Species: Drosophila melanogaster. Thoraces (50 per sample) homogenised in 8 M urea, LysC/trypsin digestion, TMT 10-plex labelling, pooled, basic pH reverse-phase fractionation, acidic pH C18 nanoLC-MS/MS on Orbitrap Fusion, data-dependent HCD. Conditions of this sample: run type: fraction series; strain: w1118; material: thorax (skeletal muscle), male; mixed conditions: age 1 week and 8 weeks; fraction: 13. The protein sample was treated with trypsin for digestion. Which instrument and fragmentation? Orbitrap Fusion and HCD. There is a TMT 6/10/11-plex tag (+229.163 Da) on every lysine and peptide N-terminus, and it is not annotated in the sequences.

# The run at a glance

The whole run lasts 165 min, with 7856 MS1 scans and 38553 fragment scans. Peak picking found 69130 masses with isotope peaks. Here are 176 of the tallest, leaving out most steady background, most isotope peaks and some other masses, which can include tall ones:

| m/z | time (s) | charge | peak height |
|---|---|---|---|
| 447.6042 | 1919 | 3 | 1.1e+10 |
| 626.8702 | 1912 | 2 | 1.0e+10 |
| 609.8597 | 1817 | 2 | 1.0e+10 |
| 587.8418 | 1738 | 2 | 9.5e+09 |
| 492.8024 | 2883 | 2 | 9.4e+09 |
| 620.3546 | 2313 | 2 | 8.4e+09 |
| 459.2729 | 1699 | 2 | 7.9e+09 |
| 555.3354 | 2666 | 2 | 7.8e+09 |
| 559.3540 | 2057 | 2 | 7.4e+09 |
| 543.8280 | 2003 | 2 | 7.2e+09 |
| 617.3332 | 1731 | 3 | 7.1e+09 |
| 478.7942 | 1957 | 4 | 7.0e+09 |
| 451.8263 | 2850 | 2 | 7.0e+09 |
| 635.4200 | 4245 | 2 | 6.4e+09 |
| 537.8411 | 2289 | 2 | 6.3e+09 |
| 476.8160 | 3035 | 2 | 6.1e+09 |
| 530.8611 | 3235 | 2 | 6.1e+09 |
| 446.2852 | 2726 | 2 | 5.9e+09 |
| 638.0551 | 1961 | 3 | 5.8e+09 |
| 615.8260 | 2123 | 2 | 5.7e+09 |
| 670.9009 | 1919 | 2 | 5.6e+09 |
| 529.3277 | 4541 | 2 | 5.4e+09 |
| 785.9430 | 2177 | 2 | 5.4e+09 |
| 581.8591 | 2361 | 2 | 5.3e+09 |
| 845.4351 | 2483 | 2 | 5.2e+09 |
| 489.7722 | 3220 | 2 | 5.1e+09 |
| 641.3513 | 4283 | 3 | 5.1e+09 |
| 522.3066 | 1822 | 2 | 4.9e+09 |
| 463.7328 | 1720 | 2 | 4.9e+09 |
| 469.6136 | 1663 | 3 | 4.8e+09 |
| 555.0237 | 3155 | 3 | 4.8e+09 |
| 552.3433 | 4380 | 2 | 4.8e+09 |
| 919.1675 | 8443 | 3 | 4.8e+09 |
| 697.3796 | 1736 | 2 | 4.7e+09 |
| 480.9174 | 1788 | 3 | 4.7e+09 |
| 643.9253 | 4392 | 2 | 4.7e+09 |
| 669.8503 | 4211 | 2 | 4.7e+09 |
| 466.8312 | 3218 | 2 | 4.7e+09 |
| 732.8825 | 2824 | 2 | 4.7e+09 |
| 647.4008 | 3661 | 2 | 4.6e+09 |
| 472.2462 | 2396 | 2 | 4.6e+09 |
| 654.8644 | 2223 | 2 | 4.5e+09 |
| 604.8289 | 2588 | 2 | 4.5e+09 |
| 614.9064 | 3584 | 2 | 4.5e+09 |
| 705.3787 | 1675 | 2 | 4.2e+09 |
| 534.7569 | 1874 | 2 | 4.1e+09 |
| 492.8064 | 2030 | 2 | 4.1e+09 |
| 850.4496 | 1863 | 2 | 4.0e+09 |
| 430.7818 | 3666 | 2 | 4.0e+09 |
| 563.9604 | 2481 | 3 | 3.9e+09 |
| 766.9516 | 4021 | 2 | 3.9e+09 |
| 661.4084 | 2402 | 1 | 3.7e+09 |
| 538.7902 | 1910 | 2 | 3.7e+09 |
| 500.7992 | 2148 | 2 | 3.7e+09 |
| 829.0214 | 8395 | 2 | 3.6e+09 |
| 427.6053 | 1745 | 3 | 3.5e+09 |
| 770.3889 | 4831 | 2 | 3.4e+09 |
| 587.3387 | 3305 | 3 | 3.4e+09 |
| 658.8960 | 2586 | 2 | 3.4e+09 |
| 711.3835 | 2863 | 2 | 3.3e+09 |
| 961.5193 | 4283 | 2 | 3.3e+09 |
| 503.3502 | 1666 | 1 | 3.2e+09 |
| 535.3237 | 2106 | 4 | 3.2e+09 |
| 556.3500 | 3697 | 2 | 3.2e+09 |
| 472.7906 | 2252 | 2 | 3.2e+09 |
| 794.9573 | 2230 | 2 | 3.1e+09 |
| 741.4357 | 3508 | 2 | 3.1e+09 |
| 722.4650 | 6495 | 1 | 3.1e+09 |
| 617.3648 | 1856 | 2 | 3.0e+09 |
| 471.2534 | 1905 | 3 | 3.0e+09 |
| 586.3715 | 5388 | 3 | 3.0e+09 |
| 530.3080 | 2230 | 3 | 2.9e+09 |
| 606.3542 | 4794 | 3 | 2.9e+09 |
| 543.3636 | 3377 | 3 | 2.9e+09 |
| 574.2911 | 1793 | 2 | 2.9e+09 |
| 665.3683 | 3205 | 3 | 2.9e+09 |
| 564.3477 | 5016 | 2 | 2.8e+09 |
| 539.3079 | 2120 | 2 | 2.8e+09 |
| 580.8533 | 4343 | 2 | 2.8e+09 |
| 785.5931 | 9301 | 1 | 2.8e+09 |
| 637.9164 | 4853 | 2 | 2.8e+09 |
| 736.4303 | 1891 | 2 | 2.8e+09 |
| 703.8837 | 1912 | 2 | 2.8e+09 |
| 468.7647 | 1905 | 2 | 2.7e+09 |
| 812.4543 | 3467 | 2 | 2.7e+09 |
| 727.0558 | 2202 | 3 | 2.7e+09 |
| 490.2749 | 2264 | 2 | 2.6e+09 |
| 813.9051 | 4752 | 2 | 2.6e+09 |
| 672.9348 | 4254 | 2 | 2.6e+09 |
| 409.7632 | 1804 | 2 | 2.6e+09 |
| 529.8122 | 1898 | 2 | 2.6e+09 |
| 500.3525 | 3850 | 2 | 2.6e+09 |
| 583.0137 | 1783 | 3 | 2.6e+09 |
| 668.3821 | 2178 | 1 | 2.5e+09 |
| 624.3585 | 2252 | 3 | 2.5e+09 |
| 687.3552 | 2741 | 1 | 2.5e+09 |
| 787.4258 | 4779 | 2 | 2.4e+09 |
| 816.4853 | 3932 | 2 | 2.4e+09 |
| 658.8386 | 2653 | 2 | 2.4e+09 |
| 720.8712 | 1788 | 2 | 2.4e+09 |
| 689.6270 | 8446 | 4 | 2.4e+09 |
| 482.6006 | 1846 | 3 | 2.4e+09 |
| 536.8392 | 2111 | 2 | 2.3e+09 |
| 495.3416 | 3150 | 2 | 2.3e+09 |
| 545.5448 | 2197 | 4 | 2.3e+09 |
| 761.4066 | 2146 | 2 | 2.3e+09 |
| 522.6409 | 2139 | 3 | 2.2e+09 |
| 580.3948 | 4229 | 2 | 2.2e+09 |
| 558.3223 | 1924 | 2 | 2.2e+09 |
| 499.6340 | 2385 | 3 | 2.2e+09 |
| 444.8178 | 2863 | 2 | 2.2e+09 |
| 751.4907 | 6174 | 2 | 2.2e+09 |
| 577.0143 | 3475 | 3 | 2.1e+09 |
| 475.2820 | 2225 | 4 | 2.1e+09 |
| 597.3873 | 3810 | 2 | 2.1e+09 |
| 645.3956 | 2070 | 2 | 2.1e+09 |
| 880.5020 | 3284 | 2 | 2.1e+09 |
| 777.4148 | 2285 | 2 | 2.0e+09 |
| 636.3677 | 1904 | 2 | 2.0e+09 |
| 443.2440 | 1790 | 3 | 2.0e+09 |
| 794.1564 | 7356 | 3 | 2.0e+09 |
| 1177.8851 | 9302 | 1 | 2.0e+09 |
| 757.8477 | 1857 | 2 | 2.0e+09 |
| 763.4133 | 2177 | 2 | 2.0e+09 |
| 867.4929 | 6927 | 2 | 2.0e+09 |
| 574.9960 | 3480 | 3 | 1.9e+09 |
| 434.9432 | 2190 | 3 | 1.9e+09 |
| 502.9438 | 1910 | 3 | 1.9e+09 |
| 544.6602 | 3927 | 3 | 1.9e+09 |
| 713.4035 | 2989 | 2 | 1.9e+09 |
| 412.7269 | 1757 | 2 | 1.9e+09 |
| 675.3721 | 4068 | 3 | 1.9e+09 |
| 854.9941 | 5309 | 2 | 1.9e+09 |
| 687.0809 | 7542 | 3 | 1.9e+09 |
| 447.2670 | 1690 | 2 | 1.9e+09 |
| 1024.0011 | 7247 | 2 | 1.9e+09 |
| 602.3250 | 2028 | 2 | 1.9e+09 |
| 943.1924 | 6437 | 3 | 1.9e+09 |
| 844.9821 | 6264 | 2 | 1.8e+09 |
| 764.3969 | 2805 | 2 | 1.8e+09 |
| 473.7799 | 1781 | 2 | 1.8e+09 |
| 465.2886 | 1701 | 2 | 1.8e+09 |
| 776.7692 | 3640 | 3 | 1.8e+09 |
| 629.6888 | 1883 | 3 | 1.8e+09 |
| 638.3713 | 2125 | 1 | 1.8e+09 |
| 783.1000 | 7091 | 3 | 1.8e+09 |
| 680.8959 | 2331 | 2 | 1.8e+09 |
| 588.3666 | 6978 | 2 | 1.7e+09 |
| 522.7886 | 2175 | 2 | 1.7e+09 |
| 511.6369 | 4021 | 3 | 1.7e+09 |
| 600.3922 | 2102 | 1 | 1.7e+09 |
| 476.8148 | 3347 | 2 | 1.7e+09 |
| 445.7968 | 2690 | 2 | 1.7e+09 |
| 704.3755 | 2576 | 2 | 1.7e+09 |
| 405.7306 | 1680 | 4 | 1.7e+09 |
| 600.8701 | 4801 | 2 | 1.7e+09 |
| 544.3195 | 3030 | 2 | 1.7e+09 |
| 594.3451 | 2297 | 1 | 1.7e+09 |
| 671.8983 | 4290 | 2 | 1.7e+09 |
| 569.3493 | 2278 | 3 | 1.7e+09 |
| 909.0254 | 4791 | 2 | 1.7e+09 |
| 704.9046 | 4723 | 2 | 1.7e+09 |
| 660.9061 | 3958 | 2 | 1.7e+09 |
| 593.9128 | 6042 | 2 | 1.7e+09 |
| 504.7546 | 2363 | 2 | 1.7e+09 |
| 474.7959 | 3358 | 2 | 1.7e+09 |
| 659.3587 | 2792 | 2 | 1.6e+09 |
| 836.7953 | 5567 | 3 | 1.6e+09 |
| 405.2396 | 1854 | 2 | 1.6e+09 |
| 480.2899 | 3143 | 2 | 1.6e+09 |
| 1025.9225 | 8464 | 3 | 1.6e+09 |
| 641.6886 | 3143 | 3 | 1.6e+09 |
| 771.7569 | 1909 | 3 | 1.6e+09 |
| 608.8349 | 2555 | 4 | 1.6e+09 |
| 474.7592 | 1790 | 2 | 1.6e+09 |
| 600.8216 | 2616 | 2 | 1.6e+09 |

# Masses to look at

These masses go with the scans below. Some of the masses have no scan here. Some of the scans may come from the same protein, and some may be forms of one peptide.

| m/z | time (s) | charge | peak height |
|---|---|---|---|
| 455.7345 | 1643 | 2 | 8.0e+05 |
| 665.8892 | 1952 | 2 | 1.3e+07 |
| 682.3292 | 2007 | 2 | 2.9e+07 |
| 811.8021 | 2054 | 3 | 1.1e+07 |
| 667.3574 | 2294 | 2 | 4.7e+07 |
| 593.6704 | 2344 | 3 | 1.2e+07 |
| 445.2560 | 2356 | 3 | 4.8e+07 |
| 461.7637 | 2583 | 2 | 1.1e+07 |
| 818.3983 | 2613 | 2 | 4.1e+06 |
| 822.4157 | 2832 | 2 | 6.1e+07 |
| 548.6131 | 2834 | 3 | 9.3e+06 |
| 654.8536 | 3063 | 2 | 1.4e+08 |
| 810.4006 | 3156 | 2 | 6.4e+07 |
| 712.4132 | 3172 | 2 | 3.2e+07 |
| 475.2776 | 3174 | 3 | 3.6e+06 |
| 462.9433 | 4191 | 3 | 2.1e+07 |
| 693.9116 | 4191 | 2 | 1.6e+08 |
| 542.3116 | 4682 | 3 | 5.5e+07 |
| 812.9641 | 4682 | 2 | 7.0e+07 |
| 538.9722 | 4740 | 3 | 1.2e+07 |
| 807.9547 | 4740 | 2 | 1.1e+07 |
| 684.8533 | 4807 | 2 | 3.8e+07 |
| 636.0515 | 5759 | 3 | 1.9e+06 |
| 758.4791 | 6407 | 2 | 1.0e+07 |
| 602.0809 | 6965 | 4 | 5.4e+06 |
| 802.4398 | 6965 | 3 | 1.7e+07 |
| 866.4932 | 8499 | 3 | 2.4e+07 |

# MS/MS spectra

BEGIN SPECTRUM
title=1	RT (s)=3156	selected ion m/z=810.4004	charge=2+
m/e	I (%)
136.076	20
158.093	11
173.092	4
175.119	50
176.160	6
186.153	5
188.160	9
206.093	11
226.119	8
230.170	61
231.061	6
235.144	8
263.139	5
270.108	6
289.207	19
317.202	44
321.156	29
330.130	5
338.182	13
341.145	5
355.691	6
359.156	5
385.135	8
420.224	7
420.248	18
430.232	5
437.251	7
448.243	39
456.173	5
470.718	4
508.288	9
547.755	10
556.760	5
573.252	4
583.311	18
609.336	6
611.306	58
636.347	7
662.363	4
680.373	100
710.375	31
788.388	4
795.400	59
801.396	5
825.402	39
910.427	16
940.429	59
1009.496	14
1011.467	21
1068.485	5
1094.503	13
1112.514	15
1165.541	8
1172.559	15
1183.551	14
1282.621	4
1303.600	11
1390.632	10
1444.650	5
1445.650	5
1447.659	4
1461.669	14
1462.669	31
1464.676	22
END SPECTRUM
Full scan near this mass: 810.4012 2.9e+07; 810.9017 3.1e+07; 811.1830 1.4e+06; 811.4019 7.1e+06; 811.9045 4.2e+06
Labelled peaks: 175.119: y1, 338.182: y2, 437.251: y3, 508.288: y4, 609.336: y5, 680.373: y6, 795.400: y7, 910.427: y8, 1009.496: y9, 1172.559: y10, 1303.600: y11, 317.202: b1, 448.243: b2, 611.306: b3, 710.375: b4, 825.402: b5, 940.429: b6, 1011.467: b7, 1112.514: b8, 1183.551: b9, 1282.621: b10, 158.093: y1-NH3, 321.156: y2-NH3, 420.224: y3-NH3, 662.363: y6-H2O, 430.232: b2-H2O, 1094.503: b8-H2O, 1165.541: b9-H2O, 289.207: a1, 420.248: a2, 583.311: a3, 801.396: prec-H2O 2+, 173.092: int AT, 231.061: int DD, 235.144: int YV-CO, 263.139: int YV, 330.130: int VDD, 359.156: int DATA, 136.076: imm Y, 230.170: intact tag
Ranking:
1) SMYVDDATAVYR	confident

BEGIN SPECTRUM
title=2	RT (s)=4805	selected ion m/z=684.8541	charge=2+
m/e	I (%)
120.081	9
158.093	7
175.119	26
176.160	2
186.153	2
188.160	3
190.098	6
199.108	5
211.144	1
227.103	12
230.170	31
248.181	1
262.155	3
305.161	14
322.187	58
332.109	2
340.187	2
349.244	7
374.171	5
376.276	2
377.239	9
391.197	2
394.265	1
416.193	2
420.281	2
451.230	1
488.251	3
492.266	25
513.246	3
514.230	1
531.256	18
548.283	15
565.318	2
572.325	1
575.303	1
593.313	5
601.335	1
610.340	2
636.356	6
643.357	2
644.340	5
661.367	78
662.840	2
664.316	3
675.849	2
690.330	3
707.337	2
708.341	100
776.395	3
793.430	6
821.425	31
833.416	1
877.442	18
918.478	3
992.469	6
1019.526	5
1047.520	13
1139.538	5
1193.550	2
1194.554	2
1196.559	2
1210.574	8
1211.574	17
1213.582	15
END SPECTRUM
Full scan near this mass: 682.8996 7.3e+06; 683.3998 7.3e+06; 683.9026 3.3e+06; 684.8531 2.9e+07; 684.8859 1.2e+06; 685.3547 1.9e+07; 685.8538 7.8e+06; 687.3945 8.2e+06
Labelled peaks: 175.119: y1, 322.187: y2, 451.230: y3, 548.283: y4, 661.367: y5, 776.395: y6, 877.442: y7, 992.469: y8, 377.239: b1, 492.266: b2, 593.313: b3, 708.341: b4, 821.425: b5, 918.478: b6, 1047.520: b7, 158.093: y1-NH3, 305.161: y2-NH3, 531.256: y4-NH3, 643.357: y5-H2O, 644.340: y5-NH3, 575.303: b3-H2O, 690.330: b4-H2O, 349.244: a1, 565.318: a3, 793.430: a5, 1019.526: a7, 675.849: prec-H2O 2+, 199.108: int PE-CO, 211.144: int LP, 227.103: int PE, 332.109: int DTD, 340.187: int LPE, 374.171: int PEF, 120.081: imm F, 230.170: intact tag
Ranking:
1) FDTDLPEFR	confident

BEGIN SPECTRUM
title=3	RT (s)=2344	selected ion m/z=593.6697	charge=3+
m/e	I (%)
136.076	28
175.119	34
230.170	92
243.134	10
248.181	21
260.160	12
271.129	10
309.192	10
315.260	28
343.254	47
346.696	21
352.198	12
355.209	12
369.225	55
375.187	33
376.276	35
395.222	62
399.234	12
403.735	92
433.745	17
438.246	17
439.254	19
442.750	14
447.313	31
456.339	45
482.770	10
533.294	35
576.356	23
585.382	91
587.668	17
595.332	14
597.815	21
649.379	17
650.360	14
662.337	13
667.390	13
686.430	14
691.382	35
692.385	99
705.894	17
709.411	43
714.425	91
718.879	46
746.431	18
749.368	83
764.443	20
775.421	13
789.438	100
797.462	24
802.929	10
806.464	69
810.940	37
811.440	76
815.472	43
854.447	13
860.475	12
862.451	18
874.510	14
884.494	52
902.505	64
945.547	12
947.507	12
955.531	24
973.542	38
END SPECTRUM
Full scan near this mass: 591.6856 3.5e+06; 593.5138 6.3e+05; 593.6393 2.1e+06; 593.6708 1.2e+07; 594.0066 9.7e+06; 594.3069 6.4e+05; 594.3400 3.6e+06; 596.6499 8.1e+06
Labelled peaks: 175.119: y1, 369.225: y3, 709.411: y6, 355.209: y6 2+, 806.464: y7, 403.735: y7 2+, 439.254: y8 2+, 482.770: y9 2+, 533.294: y10 2+, 597.815: y11 2+, 662.337: y12 2+, 718.879: y13 2+, 343.254: b1, 456.339: b2, 585.382: b3, 714.425: b4, 815.472: b5, 902.505: b6, 973.542: b7, 705.894: b11 2+, 352.198: y3-NH3, 595.332: y5-NH3, 692.385: y6-NH3, 346.696: y6-NH3 2+, 789.438: y7-NH3, 395.222: y7-NH3 2+, 860.475: y8-NH3, 947.507: y9-NH3, 797.462: b5-H2O, 884.494: b6-H2O, 955.531: b7-H2O, 315.260: a1, 686.430: a4, 874.510: a6, 945.547: a7, 587.668: prec-H2O 3+, 243.134: int LE, 438.246: int PPSR, 230.170: intact tag
Ranking:
1) ILEETSAPPSRPPR	confident

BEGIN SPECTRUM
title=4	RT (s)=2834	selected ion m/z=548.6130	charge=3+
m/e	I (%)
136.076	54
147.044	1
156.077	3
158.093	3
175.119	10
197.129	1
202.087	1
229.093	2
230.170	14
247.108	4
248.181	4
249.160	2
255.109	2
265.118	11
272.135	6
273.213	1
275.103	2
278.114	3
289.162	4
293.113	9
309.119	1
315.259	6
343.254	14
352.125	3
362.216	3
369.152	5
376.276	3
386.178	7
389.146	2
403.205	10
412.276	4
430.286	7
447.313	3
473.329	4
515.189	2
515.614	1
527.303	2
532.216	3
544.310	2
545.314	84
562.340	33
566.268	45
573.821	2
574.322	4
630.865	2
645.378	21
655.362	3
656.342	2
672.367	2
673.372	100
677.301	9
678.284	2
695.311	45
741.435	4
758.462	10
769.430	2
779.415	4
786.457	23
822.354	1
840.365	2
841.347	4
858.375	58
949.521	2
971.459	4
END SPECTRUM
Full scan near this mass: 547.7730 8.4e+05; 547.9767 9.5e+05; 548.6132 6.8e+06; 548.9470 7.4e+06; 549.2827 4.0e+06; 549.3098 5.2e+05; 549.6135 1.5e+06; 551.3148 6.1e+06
Labelled peaks: 175.119: y1, 289.162: y2, 403.205: y3, 566.268: y4, 695.311: y5, 858.375: y6, 971.459: y7, 343.254: b1, 430.286: b2, 545.314: b3, 673.372: b4, 786.457: b5, 949.521: b6, 158.093: y1-NH3, 272.135: y2-NH3, 386.178: y3-NH3, 677.301: y5-H2O, 678.284: y5-NH3, 840.365: y6-H2O, 841.347: y6-NH3, 412.276: b2-H2O, 527.303: b3-H2O, 655.362: b4-H2O, 656.342: b4-NH3, 769.430: b5-NH3, 315.259: a1, 645.378: a4, 758.462: a5, 229.093: int NN, 265.118: int YE-CO, 275.103: int YE-H2O, 278.114: int YN, 293.113: int YE, 136.076: imm Y, 230.170: intact tag
Ranking:
1) ISDQIYEYNNR	confident

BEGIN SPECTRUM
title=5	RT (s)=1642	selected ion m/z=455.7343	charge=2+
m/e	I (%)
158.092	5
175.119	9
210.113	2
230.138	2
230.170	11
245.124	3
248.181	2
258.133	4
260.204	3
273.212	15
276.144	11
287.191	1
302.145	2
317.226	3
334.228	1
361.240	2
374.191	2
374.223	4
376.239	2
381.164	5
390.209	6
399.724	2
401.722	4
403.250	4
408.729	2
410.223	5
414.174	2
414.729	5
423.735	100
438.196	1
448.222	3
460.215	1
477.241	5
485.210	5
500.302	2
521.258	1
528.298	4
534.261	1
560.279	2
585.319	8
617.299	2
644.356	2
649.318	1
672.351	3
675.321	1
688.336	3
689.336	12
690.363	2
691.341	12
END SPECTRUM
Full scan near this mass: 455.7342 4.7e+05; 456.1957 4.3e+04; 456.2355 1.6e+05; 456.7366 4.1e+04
Labelled peaks: 175.119: y1, 390.209: y4, 477.241: y5, 287.191: b1, 521.258: b3, 649.318: b5, 158.092: y1-NH3, 245.124: y2-NH3, 302.145: y3-NH3, 460.215: y5-NH3, 560.279: y6-CH4SO, 528.298: b4-CH4SO, 585.319: b5-CH4SO, 672.351: b6-CH4SO, 423.735: prec-CH4SO 2+, 230.170: intact tag
Ranking:
1) GM(ox)SAGSR	probable

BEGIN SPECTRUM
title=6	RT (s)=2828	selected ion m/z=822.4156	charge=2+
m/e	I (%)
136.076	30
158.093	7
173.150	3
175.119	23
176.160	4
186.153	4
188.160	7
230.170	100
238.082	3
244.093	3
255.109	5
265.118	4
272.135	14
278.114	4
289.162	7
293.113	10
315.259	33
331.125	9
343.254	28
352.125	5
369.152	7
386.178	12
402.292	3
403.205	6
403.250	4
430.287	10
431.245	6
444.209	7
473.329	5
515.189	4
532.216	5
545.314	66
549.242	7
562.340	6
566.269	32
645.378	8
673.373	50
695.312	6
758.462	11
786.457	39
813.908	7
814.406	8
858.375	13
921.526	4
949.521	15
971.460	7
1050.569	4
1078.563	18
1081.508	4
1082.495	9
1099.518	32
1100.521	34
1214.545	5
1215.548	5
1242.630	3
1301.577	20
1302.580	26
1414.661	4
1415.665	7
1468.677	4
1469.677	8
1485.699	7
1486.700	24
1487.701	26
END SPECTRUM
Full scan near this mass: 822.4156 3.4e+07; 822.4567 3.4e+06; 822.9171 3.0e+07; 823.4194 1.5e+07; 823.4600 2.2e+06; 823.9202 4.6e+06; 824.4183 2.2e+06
Same neutral mass as scan 4, in a different charge state and at about the same time. Recurring here: that scan's b6, y1, y2, y3, y4, y5, y6 and y7.
Labelled peaks: 175.119: y1, 289.162: y2, 403.205: y3, 566.269: y4, 695.312: y5, 858.375: y6, 971.460: y7, 1099.518: y8, 1214.545: y9, 1301.577: y10, 343.254: b1, 430.287: b2, 545.314: b3, 673.373: b4, 786.457: b5, 949.521: b6, 1078.563: b7, 158.093: y1-NH3, 272.135: y2-NH3, 386.178: y3-NH3, 549.242: y4-NH3, 1081.508: y8-H2O, 1082.495: y8-NH3, 315.259: a1, 402.292: a2, 645.378: a4, 758.462: a5, 921.526: a6, 1050.569: a7, 813.908: prec-NH3 2+, 244.093: int DQ, 265.118: int YE-CO, 278.114: int YN, 293.113: int YE, 331.125: int SDQ, 444.209: int SDQI, 136.076: imm Y, 230.170: intact tag, 814.406: prec-NH3 2+ isotope, 1100.521: y8 isotope, 1215.548: y9 isotope, 1302.580: y10 isotope
Ranking:
1) ISDQIYEYNNR	confident

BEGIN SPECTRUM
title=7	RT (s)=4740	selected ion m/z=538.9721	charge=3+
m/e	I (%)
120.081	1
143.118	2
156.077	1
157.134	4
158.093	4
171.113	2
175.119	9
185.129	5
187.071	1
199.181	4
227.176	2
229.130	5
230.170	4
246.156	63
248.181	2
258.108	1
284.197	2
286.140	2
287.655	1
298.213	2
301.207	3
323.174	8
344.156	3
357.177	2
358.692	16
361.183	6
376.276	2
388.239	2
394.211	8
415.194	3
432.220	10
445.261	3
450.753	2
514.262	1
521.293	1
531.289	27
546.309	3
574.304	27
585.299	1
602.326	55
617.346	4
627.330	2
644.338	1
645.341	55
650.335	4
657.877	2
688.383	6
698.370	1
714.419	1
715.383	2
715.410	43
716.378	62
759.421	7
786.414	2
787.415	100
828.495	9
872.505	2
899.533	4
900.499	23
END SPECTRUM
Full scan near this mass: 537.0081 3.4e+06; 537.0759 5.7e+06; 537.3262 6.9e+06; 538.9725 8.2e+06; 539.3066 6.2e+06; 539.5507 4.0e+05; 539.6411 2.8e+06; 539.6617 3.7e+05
Labelled peaks: 175.119: y1, 246.156: y2, 361.183: y3, 432.220: y4, 531.289: y5, 602.326: y6, 715.410: y7, 828.495: y8, 899.533: y9, 301.207: b1, 388.239: b2, 445.261: b3, 574.304: b4, 645.341: b5, 716.378: b6, 787.415: b7, 900.499: b8, 158.093: y1-NH3, 229.130: y2-NH3, 344.156: y3-NH3, 415.194: y4-NH3, 514.262: y5-NH3, 585.299: y6-NH3, 627.330: b5-H2O, 698.370: b6-H2O, 546.309: a4, 617.346: a5, 688.383: a6, 759.421: a7, 872.505: a8, 143.118: int AV-CO, 157.134: int AI-CO, 171.113: int AV, 185.129: int AI, 187.071: int GE, 199.181: int II-CO, 227.176: int II, 258.108: int GEA, 284.197: int IAV, 286.140: int VAD, 298.213: int AII, 357.177: int AVAD, 230.170: intact tag
Ranking:
1) ASGEAAAIIAVADAR	confident

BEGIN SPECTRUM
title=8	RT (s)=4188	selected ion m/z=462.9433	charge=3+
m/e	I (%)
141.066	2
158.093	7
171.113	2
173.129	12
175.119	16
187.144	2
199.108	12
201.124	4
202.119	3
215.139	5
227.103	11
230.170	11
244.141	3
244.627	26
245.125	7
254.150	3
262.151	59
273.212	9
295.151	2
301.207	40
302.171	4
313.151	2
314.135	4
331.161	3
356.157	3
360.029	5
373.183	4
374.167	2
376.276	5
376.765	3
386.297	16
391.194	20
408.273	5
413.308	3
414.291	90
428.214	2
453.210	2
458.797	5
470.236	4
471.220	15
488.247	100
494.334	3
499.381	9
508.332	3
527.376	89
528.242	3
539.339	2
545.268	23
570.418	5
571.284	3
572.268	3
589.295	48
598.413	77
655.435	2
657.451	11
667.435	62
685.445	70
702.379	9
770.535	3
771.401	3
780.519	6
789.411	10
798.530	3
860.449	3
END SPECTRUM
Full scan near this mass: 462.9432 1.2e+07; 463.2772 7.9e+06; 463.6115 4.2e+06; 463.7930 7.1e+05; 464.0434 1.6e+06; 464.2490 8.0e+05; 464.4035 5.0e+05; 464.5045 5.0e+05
Labelled peaks: 175.119: y1, 262.151: y2, 391.194: y3, 488.247: y4, 244.627: y4 2+, 589.295: y5, 295.151: y5 2+, 702.379: y6, 789.411: y7, 860.449: y8, 301.207: b1, 414.291: b2, 527.376: b3, 598.413: b4, 685.445: b5, 798.530: b6, 158.093: y1-NH3, 244.141: y2-H2O, 245.125: y2-NH3, 373.183: y3-H2O, 374.167: y3-NH3, 470.236: y4-H2O, 471.220: y4-NH3, 571.284: y5-H2O, 572.268: y5-NH3, 771.401: y7-H2O, 667.435: b5-H2O, 780.519: b6-H2O, 273.212: a1, 386.297: a2, 499.381: a3, 570.418: a4, 657.451: a5, 770.535: a6, 171.113: int TP-CO, 173.129: int SI-CO, 187.144: int IT-CO, 199.108: int TP, 201.124: int SI, 215.139: int IT, 227.103: int PE, 302.171: int SIT, 314.135: int PES, 230.170: intact tag
Ranking:
1) AILASITPESR	confident

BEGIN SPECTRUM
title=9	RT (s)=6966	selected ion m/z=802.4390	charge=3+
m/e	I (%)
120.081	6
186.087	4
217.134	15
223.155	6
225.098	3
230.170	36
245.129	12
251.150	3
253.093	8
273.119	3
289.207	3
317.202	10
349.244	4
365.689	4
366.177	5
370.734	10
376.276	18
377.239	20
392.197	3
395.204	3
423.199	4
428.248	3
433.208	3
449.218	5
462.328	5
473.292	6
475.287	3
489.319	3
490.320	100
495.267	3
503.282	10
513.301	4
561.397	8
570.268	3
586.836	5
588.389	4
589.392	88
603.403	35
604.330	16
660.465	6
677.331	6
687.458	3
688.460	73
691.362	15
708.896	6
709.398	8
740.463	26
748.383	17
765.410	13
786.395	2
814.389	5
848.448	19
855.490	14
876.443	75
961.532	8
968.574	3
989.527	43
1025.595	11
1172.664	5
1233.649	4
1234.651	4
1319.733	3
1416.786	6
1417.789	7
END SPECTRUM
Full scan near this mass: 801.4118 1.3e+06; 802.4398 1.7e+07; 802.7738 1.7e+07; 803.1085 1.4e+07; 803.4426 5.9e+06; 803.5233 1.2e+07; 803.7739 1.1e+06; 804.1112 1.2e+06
Labelled peaks: 376.276: y1, 490.320: y2, 603.403: y3, 740.463: y4, 370.734: y4 2+, 855.490: y5, 428.248: y5 2+, 968.574: y6, 1025.595: y7, 513.301: y7 2+, 1172.664: y8, 586.836: y8 2+, 1319.733: y9, 1416.786: y10, 708.896: y10 2+, 317.202: b1, 503.282: b2, 604.330: b3, 691.362: b4, 748.383: b5, 876.443: b6, 989.527: b7, 1233.649: b9, 473.292: y2-NH3, 289.207: a1, 475.287: a2, 848.448: a6, 961.532: a7, 186.087: int GQ, 217.134: int PF-CO, 223.155: int HI-CO, 225.098: int DH-CO, 245.129: int PF, 251.150: int HI, 253.093: int DH, 273.119: int SGQ, 366.177: int LDH, 392.197: int PFF, 423.199: int GLDH, 433.208: int FGLD, 449.218: int PFFG, 677.331: int PFFGLD, 120.081: imm F, 230.170: intact tag, 709.398: y10 2+ isotope, 1234.651: b9 isotope, 1417.789: y10 isotope
Ranking:
1) SWTSGQLPFFGLDHINK	confident

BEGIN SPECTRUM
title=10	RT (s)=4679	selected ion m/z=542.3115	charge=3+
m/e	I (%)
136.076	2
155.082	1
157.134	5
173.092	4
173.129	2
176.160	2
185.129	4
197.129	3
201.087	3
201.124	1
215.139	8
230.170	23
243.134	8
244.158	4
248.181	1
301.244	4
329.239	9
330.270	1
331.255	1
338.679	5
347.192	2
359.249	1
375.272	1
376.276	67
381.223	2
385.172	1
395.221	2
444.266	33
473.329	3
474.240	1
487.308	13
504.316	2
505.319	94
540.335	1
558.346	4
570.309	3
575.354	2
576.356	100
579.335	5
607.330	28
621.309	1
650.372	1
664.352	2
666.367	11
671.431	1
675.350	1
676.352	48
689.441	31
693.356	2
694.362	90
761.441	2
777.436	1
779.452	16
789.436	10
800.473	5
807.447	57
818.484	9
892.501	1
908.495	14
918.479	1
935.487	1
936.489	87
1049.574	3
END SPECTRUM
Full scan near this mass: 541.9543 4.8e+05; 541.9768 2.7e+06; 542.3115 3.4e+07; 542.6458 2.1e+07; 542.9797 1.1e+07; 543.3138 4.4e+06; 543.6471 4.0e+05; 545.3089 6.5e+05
Labelled peaks: 376.276: y1, 505.319: y2, 576.356: y3, 689.441: y4, 818.484: y5, 329.239: b1, 444.266: b2, 607.330: b3, 694.362: b4, 807.447: b5, 936.489: b6, 1049.574: b7, 359.249: y1-NH3, 487.308: y2-H2O, 244.158: y2-H2O 2+, 558.346: y3-H2O, 671.431: y4-H2O, 800.473: y5-H2O, 676.352: b4-H2O, 789.436: b5-H2O, 918.479: b6-H2O, 301.244: a1, 579.335: a3, 666.367: a4, 779.452: a5, 908.495: a6, 157.134: int LA-CO, 173.092: int AE-CO, 173.129: int SL-CO, 185.129: int LA, 201.087: int AE, 201.124: int SL, 215.139: int LE-CO, 243.134: int LE, 136.076: imm Y, 230.170: intact tag
Ranking:
1) VDYSLELAEK	confident

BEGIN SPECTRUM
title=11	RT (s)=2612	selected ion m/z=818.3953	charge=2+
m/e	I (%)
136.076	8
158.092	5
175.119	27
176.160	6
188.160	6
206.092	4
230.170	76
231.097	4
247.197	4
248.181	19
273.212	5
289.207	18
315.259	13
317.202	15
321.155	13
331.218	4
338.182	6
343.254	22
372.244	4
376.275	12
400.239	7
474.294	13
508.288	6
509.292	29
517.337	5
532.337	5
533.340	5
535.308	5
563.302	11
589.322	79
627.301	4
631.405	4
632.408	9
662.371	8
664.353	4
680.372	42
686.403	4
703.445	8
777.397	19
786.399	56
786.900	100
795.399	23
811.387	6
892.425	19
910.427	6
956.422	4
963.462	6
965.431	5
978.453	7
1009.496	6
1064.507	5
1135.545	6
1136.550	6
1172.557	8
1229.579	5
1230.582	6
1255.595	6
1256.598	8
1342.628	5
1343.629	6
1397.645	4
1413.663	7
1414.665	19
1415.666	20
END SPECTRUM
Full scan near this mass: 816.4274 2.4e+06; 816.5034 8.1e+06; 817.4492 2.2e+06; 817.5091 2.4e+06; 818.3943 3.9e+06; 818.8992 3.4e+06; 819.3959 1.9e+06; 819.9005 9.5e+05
Against scan 1, this peptide measures about 15.99 Da heavier. Shared peaks include scan 1's y1, y2, y4, y6, y7, y8, y9 and y10. Shifted by that mass: scan 1's b3 to 627.301, b6 to 956.422.
Labelled peaks: 175.119: y1, 338.182: y2, 508.288: y4, 680.372: y6, 795.399: y7, 910.427: y8, 1009.496: y9, 1172.557: y10, 317.202: b1, 627.301: b3, 956.422: b6, 158.092: y1-NH3, 321.155: y2-NH3, 1255.595: y11-CH4SO, 400.239: b2-CH4SO, 563.302: b3-CH4SO, 662.371: b4-CH4SO, 777.397: b5-CH4SO, 892.425: b6-CH4SO, 963.462: b7-CH4SO, 1064.507: b8-CH4SO, 1135.545: b9-CH4SO, 289.207: a1, 786.399: prec-CH4SO 2+, 136.076: imm Y, 230.170: intact tag, 786.900: prec-CH4SO 2+ isotope, 1136.550: b9-CH4SO isotope, 1256.598: y11-CH4SO isotope
Ranking:
1) SM(ox)YVDDATAVYR	confident

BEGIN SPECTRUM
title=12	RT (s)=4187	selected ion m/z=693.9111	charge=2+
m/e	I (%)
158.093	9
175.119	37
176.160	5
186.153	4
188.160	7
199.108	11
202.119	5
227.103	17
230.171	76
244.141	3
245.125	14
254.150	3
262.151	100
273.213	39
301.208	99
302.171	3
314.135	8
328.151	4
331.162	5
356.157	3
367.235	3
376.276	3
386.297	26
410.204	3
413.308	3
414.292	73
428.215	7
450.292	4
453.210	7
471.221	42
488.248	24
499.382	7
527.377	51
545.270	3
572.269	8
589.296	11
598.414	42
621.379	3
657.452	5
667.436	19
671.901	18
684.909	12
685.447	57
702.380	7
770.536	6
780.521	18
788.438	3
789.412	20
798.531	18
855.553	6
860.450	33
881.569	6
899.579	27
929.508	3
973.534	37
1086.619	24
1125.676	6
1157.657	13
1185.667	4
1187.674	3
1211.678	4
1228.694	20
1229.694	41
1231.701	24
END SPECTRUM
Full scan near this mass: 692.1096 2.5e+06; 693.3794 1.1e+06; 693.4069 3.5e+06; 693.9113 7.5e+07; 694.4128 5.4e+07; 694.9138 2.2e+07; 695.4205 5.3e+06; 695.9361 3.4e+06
Same neutral mass as scan 8, in a different charge state and at about the same time. The peaks in common include scan 8's b6, y1, y2, y4, y5, y6, y7 and y8.
Labelled peaks: 175.119: y1, 262.151: y2, 488.248: y4, 589.296: y5, 702.380: y6, 789.412: y7, 860.450: y8, 973.534: y9, 1086.619: y10, 301.208: b1, 414.292: b2, 527.377: b3, 598.414: b4, 685.447: b5, 798.531: b6, 899.579: b7, 1125.676: b9, 158.093: y1-NH3, 244.141: y2-H2O, 245.125: y2-NH3, 471.221: y4-NH3, 572.269: y5-NH3, 667.436: b5-H2O, 780.521: b6-H2O, 881.569: b7-H2O, 273.213: a1, 386.297: a2, 499.382: a3, 657.452: a5, 770.536: a6, 684.909: prec-H2O 2+, 199.108: int TP, 227.103: int PE, 302.171: int SIT, 314.135: int PES, 328.151: int TPE, 230.171: intact tag
Ranking:
1) AILASITPESR	confident

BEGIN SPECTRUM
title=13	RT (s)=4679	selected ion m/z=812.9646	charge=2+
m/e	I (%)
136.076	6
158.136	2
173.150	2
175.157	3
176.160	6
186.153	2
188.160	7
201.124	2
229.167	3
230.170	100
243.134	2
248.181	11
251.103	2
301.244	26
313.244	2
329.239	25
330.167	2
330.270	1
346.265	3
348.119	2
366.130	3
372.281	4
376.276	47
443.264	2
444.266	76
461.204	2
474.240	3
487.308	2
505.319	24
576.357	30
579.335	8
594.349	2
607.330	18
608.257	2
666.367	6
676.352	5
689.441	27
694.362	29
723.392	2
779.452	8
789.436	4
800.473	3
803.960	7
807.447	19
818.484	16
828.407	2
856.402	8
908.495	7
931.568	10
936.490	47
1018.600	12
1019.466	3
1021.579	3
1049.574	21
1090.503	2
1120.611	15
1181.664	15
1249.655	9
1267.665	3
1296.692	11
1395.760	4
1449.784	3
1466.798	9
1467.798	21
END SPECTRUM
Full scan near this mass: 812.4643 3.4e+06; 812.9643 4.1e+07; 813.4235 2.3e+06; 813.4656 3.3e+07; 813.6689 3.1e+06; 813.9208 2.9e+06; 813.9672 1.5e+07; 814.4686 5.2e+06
Same neutral mass as scan 10, at another charge and at about the same time. Recurring here: scan 10's b5, b6, b7, y1, y2, y3, y4 and y5.
Labelled peaks: 376.276: y1, 505.319: y2, 576.357: y3, 689.441: y4, 818.484: y5, 931.568: y6, 1018.600: y7, 1181.664: y8, 1296.692: y9, 329.239: b1, 444.266: b2, 607.330: b3, 694.362: b4, 807.447: b5, 936.490: b6, 1049.574: b7, 1120.611: b8, 1249.655: b9, 487.308: y2-H2O, 800.473: y5-H2O, 676.352: b4-H2O, 789.436: b5-H2O, 301.244: a1, 579.335: a3, 666.367: a4, 779.452: a5, 908.495: a6, 1021.579: a7, 803.960: prec-H2O 2+, 201.124: int SL, 243.134: int LE, 251.103: int YS, 330.167: int SLE, 348.119: int DYS-H2O, 366.130: int DYS, 136.076: imm Y, 230.170: intact tag
Ranking:
1) VDYSLELAEK	confident

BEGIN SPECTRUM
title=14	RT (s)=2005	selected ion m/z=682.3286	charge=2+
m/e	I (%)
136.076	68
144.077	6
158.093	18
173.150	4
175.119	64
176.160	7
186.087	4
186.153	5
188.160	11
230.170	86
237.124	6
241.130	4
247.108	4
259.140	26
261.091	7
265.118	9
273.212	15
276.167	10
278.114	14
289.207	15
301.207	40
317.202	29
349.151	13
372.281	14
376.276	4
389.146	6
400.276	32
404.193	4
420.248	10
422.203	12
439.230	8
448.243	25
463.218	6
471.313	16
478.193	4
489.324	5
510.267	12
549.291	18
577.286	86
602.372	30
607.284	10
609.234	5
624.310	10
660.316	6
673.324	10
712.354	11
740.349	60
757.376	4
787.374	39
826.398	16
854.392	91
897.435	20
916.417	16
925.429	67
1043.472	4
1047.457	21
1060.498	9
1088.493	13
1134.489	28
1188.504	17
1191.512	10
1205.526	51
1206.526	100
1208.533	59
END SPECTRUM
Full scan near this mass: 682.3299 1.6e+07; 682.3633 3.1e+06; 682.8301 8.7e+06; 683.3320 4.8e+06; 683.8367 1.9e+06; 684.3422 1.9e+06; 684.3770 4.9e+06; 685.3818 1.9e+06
Labelled peaks: 175.119: y1, 276.167: y2, 439.230: y3, 510.267: y4, 624.310: y5, 787.374: y6, 916.417: y7, 1047.457: y8, 317.202: b1, 448.243: b2, 577.286: b3, 740.349: b4, 854.392: b5, 925.429: b6, 1088.493: b7, 158.093: y1-NH3, 259.140: y2-NH3, 422.203: y3-NH3, 607.284: y5-NH3, 289.207: a1, 420.248: a2, 549.291: a3, 712.354: a4, 826.398: a5, 897.435: a6, 1060.498: a7, 673.324: prec-H2O 2+, 186.087: int NA, 237.124: int YT-CO, 247.108: int YT-H2O, 261.091: int ME, 265.118: int YT, 278.114: int YN, 349.151: int YNA, 478.193: int EYNA, 136.076: imm Y, 230.170: intact tag
Ranking:
1) SMEYNAYTR	confident

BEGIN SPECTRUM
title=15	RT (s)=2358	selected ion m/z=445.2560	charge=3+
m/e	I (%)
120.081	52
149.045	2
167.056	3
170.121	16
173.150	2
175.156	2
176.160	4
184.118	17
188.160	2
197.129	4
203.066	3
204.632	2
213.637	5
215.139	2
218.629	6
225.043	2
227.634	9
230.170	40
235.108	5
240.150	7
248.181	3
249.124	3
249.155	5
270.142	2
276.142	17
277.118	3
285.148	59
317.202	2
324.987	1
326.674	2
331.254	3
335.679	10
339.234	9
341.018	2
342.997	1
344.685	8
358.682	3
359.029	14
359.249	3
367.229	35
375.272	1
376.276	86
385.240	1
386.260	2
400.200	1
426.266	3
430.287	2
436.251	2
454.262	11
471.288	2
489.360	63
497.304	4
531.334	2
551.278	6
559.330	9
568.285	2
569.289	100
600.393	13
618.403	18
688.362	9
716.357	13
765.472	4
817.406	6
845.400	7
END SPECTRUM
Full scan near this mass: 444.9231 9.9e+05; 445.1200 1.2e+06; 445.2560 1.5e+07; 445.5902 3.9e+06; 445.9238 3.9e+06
Labelled peaks: 376.276: y1, 489.360: y2, 618.403: y3, 765.472: y4, 367.229: b1, 184.118: b1 2+, 454.262: b2, 227.634: b2 2+, 569.289: b3, 285.148: b3 2+, 716.357: b4, 358.682: b4 2+, 845.400: b5, 359.249: y1-NH3, 600.393: y3-H2O, 436.251: b2-H2O, 218.629: b2-H2O 2+, 551.278: b3-H2O, 276.142: b3-H2O 2+, 339.234: a1, 426.266: a2, 688.362: a4, 817.406: a5, 203.066: int SD, 249.124: int FE-CO, 277.118: int FE, 120.081: imm F, 230.170: intact tag
Ranking:
1) HSDFELK	confident

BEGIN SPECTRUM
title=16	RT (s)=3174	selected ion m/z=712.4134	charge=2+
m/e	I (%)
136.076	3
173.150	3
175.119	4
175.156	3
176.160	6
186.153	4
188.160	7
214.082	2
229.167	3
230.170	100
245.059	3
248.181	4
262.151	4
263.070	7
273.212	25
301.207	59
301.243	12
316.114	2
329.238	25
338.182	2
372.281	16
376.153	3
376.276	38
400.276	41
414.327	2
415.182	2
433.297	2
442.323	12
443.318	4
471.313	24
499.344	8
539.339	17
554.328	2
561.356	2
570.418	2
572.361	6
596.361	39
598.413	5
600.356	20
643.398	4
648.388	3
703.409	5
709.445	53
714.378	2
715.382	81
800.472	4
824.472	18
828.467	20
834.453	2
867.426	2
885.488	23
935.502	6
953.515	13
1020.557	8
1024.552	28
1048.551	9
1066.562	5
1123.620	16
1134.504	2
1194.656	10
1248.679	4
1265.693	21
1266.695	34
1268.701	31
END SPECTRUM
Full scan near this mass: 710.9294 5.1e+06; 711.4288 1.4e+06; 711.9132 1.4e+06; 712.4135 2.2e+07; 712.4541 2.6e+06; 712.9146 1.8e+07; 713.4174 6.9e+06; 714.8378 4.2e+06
Labelled peaks: 376.276: y1, 539.339: y2, 596.361: y3, 709.445: y4, 824.472: y5, 953.515: y6, 1024.552: y7, 1123.620: y8, 301.207: b1, 400.276: b2, 471.313: b3, 600.356: b4, 715.382: b5, 828.467: b6, 885.488: b7, 1048.551: b8, 935.502: y6-H2O, 273.212: a1, 372.281: a2, 443.318: a3, 572.361: a4, 800.472: a6, 1020.557: a8, 703.409: prec-H2O 2+, 316.114: int AED, 415.182: int VAED, 136.076: imm Y, 230.170: intact tag
Ranking:
1) AVAEDLGYK	confident

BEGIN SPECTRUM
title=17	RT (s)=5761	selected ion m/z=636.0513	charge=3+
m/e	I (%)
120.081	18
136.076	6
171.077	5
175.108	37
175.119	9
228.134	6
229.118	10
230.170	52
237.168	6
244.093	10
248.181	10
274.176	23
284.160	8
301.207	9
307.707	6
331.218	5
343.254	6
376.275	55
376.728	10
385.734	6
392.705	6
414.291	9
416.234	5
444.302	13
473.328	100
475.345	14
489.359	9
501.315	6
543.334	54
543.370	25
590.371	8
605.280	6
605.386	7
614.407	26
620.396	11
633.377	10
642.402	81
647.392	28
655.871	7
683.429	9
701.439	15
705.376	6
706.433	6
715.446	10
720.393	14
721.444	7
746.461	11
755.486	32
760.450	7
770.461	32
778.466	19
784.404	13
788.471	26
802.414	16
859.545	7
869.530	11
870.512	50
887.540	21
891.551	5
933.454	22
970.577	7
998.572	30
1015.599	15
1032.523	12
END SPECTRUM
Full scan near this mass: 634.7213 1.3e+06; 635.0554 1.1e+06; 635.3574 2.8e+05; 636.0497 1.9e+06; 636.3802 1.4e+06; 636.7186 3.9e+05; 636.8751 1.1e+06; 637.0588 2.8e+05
Labelled peaks: 376.275: y1, 473.328: y2, 237.168: y2 2+, 620.396: y3, 721.444: y4, 778.466: y5, 891.551: y6, 331.218: b1, 444.302: b2, 543.370: b3, 614.407: b4, 701.439: b5, 788.471: b6, 887.540: b7, 1015.599: b8, 760.450: y5-H2O, 683.429: b5-H2O, 770.461: b6-H2O, 869.530: b7-H2O, 998.572: b8-NH3, 859.545: a7, 228.134: int VQ, 120.081: imm F, 230.170: intact tag
Ranking:
1) TLVASSVQIGTFPK	confident

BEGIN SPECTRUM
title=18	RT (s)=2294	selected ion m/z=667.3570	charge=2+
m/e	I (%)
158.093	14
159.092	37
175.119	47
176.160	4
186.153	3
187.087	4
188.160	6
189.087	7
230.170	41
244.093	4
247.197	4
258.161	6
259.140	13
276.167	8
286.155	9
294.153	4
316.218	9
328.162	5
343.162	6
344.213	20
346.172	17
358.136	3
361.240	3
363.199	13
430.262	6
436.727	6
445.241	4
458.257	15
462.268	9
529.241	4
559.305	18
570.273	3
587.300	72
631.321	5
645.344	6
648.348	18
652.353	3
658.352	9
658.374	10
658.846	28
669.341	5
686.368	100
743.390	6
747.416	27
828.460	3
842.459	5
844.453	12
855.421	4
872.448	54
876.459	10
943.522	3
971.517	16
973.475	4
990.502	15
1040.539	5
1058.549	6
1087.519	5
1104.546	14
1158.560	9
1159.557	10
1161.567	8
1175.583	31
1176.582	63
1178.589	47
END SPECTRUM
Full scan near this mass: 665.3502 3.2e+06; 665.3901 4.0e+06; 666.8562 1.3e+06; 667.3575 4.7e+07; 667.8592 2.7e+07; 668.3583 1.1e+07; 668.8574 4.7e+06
Labelled peaks: 175.119: y1, 276.167: y2, 363.199: y3, 462.268: y4, 648.348: y5, 747.416: y6, 876.459: y7, 990.502: y8, 344.213: b1, 458.257: b2, 587.300: b3, 686.368: b4, 872.448: b5, 971.517: b6, 1058.549: b7, 158.093: y1-NH3, 259.140: y2-NH3, 346.172: y3-NH3, 445.241: y4-NH3, 631.321: y5-NH3, 973.475: y8-NH3, 570.273: b3-NH3, 669.341: b4-NH3, 855.421: b5-NH3, 1040.539: b7-H2O, 316.218: a1, 430.262: a2, 559.305: a3, 658.374: a4, 844.453: a5, 943.522: a6, 658.352: prec-H2O 2+, 658.846: prec-NH3 2+, 189.087: int ST, 244.093: int NE, 258.161: int VW-CO, 286.155: int VW, 343.162: int NEV, 529.241: int NEVW, 159.092: imm W, 230.170: intact tag
Ranking:
1) NNEVWVSTR	confident

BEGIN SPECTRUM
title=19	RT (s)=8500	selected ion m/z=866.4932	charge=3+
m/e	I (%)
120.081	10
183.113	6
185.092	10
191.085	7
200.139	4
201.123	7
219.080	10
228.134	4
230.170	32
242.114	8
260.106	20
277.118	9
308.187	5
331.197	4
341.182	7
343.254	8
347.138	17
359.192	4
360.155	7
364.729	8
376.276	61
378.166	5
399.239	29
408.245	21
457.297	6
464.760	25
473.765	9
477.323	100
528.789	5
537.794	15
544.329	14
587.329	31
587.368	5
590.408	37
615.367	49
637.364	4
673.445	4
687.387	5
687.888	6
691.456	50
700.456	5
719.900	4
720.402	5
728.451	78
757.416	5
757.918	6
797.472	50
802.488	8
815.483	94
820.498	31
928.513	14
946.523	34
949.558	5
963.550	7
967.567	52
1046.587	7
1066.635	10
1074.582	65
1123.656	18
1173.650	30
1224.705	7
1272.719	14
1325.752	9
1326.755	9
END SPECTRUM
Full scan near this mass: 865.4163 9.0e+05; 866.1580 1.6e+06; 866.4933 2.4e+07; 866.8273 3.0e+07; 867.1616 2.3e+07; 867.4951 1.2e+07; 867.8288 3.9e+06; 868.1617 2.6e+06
Labelled peaks: 376.276: y1, 477.323: y2, 590.408: y3, 691.456: y4, 820.498: y5, 967.567: y6, 1066.635: y7, 1123.656: y8, 1224.705: y9, 1325.752: y10, 343.254: b1, 457.297: b2, 544.329: b3, 615.367: b4, 728.451: b5, 815.483: b6, 946.523: b7, 1074.582: b8, 1173.650: b9, 1272.719: b10, 673.445: y4-H2O, 802.488: y5-H2O, 949.558: y6-H2O, 797.472: b6-H2O, 928.513: b7-H2O, 587.368: a4, 700.456: a5, 1046.587: a8, 183.113: int LS-H2O, 191.085: int SM-CO, 200.139: int QV-CO, 201.123: int LS, 219.080: int SM, 228.134: int QV, 260.106: int MQ, 277.118: int FE, 347.138: int SMQ, 359.192: int SALS, 360.155: int FET-H2O, 378.166: int FET, 120.081: imm F, 230.170: intact tag, 1326.755: y10 isotope
Ranking:
1) INSALSMQVVTTGVFETLTK	confident

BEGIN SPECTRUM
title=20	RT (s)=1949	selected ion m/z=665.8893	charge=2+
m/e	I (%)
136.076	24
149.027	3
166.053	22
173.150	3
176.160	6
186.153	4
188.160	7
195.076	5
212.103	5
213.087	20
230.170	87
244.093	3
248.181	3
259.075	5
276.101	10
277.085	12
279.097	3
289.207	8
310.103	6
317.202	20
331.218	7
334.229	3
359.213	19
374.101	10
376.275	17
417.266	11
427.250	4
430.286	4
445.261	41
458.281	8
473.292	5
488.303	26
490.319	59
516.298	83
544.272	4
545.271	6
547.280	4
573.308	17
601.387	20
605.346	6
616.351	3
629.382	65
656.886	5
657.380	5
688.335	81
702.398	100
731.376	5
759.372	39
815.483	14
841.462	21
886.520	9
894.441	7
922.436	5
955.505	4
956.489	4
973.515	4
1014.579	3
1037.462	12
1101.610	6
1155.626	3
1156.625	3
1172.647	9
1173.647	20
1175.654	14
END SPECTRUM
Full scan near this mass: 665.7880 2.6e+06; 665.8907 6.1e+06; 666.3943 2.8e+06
Labelled peaks: 376.275: y1, 490.319: y2, 605.346: y3, 702.398: y4, 815.483: y5, 886.520: y6, 1014.579: y7, 317.202: b1, 445.261: b2, 516.298: b3, 629.382: b4, 841.462: b6, 955.505: b7, 473.292: y2-NH3, 427.250: b2-H2O, 289.207: a1, 417.266: a2, 488.303: a3, 601.387: a4, 656.886: prec-H2O 2+, 657.380: prec-NH3 2+, 213.087: int PD, 230.170: intact tag
Ranking:
1) SQALPDNK	confident

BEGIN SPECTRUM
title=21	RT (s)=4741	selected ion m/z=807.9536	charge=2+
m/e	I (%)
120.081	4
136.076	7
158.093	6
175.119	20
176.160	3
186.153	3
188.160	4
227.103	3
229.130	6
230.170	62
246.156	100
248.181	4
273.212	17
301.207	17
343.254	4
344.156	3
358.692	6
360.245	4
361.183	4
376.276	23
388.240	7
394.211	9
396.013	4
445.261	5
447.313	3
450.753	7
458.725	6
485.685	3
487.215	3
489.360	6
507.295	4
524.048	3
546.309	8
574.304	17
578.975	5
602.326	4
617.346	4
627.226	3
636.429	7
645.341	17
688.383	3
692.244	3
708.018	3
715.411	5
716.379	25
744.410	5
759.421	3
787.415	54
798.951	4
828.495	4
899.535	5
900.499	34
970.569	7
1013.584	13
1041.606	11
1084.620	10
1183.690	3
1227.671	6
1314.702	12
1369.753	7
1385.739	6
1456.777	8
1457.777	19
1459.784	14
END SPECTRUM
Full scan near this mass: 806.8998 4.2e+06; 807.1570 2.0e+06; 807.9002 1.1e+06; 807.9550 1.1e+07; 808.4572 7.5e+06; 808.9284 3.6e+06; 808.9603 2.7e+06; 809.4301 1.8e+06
Same neutral mass as scan 7, at another charge and at about the same time. The peaks in common include that scan's b8, y1, y2, y3, y6, y7, y8 and y9.
Labelled peaks: 175.119: y1, 246.156: y2, 361.183: y3, 602.326: y6, 715.411: y7, 828.495: y8, 899.535: y9, 970.569: y10, 1041.606: y11, 1227.671: y13, 1314.702: y14, 301.207: b1, 388.240: b2, 445.261: b3, 574.304: b4, 645.341: b5, 716.379: b6, 787.415: b7, 900.499: b8, 1013.584: b9, 1084.620: b10, 1183.690: b11, 1369.753: b13, 158.093: y1-NH3, 229.130: y2-NH3, 344.156: y3-NH3, 273.212: a1, 360.245: a2, 546.309: a4, 617.346: a5, 688.383: a6, 759.421: a7, 798.951: prec-H2O 2+, 230.170: intact tag
Ranking:
1) ASGEAAAIIAVADAR	confident

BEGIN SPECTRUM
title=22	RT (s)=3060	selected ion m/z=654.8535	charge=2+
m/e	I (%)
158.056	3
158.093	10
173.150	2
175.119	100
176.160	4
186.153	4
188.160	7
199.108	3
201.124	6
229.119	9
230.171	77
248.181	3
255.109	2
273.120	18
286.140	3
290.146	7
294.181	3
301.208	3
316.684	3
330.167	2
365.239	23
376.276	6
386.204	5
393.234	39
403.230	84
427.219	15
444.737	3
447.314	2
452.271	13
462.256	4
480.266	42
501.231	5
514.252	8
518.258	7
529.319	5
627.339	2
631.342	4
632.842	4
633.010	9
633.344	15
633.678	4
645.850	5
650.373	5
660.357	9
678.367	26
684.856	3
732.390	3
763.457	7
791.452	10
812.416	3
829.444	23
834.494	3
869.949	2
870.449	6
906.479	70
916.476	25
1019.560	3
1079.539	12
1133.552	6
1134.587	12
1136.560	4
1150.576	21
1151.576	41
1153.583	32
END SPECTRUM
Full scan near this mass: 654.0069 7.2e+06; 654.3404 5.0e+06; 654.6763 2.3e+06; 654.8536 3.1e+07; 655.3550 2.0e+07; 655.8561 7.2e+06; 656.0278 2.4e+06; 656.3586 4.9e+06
Labelled peaks: 175.119: y1, 290.146: y2, 403.230: y3, 518.258: y4, 631.342: y5, 732.390: y6, 829.444: y7, 916.476: y8, 393.234: b1, 480.266: b2, 678.367: b4, 791.452: b5, 906.479: b6, 1019.560: b7, 1134.587: b8, 158.093: y1-NH3, 273.120: y2-NH3, 386.204: y3-NH3, 501.231: y4-NH3, 812.416: y7-NH3, 462.256: b2-H2O, 660.357: b4-H2O, 365.239: a1, 452.271: a2, 650.373: a4, 763.457: a5, 645.850: prec-H2O 2+, 199.108: int PT, 201.124: int LD-CO, 229.119: int LD, 286.140: int SPT, 330.167: int TLD, 427.219: int PTLD, 230.171: intact tag
Ranking:
1) YSPTLDIDR	confident

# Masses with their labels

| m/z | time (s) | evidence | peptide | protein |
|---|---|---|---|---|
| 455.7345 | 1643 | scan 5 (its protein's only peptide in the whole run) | GM(ox)SAGSR | Mitochondrial potassium channel ATP-binding subunit (Q9VYL5) (rests on one peptide) |
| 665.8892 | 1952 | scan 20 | SQALPDNK | LeuRS |
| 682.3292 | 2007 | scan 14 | SMEYNAYTR | Uncharacterized protein, isoform G (A0A6H2EDG9) |
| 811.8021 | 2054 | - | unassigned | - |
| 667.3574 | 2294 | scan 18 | NNEVWVSTR | LeuRS |
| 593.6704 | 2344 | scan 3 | ILEETSAPPSRPPR | Uncharacterized protein, isoform G (A0A6H2EDG9) |
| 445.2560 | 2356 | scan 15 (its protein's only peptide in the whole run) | HSDFELK | unmet (rests on one peptide) |
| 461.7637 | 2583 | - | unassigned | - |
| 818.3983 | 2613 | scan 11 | SM(ox)YVDDATAVYR | Nepl21 |
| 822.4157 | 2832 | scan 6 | ISDQIYEYNNR | Nepl21 |
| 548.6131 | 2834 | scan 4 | ISDQIYEYNNR | Nepl21 |
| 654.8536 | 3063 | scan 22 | YSPTLDIDR | Nepl21 |
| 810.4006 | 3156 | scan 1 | SMYVDDATAVYR | Nepl21 |
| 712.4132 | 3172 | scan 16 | AVAEDLGYK | Xylulose kinase (Q9VEQ0) |
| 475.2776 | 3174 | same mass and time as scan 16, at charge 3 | AVAEDLGYK | Xylulose kinase (Q9VEQ0) |
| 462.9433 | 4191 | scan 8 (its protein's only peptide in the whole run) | AILASITPESR | EG:22E5.5 (rests on one peptide) |
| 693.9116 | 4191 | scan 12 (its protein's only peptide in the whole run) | AILASITPESR | EG:22E5.5 (rests on one peptide) |
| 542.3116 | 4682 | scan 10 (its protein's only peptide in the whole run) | VDYSLELAEK | Spn55B (rests on one peptide) |
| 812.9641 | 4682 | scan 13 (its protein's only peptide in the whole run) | VDYSLELAEK | Spn55B (rests on one peptide) |
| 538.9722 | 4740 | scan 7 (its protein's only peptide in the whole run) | ASGEAAAIIAVADAR | Stoml2 (rests on one peptide) |
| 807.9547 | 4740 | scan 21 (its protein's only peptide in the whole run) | ASGEAAAIIAVADAR | Stoml2 (rests on one peptide) |
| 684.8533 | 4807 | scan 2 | FDTDLPEFR | Xylulose kinase (Q9VEQ0) |
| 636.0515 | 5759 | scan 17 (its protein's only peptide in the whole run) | TLVASSVQIGTFPK | Uncharacterized protein, isoform B (A1Z9M0) (rests on one peptide) |
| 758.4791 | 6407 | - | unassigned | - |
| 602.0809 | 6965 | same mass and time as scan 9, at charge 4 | SWTSGQLPFFGLDHINK | Usp7 |
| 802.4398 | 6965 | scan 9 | SWTSGQLPFFGLDHINK | Usp7 |
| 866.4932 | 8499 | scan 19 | INSALSMQVVTTGVFETLTK | Nepl21 |

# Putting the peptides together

- Scans 1, 4, 6, 11, 19 and 22: 4 peptides of Neprilysin-like 21 (Nepl21, Q9Y136). These scans cover residues 80-99, 216-227, 292-300 and 310-320 of its 707 residues.
- Scans 2 and 16: 2 peptides of Xylulose kinase (Dmel\CG3534, Q9VEQ0). These scans cover residues 40-48 and 432-440 of its 552 residues.
- Scans 3 and 14: 2 peptides of Uncharacterized protein, isoform G (Dmel\CG12065, A0A6H2EDG9). These scans cover residues 225-238 and 343-351 of its 706 residues.
- Scans 18 and 20: 2 peptides of leucine--tRNA ligase (LeuRS, Q8MRF8). These scans cover residues 320-328 and 967-974 of its 1182 residues.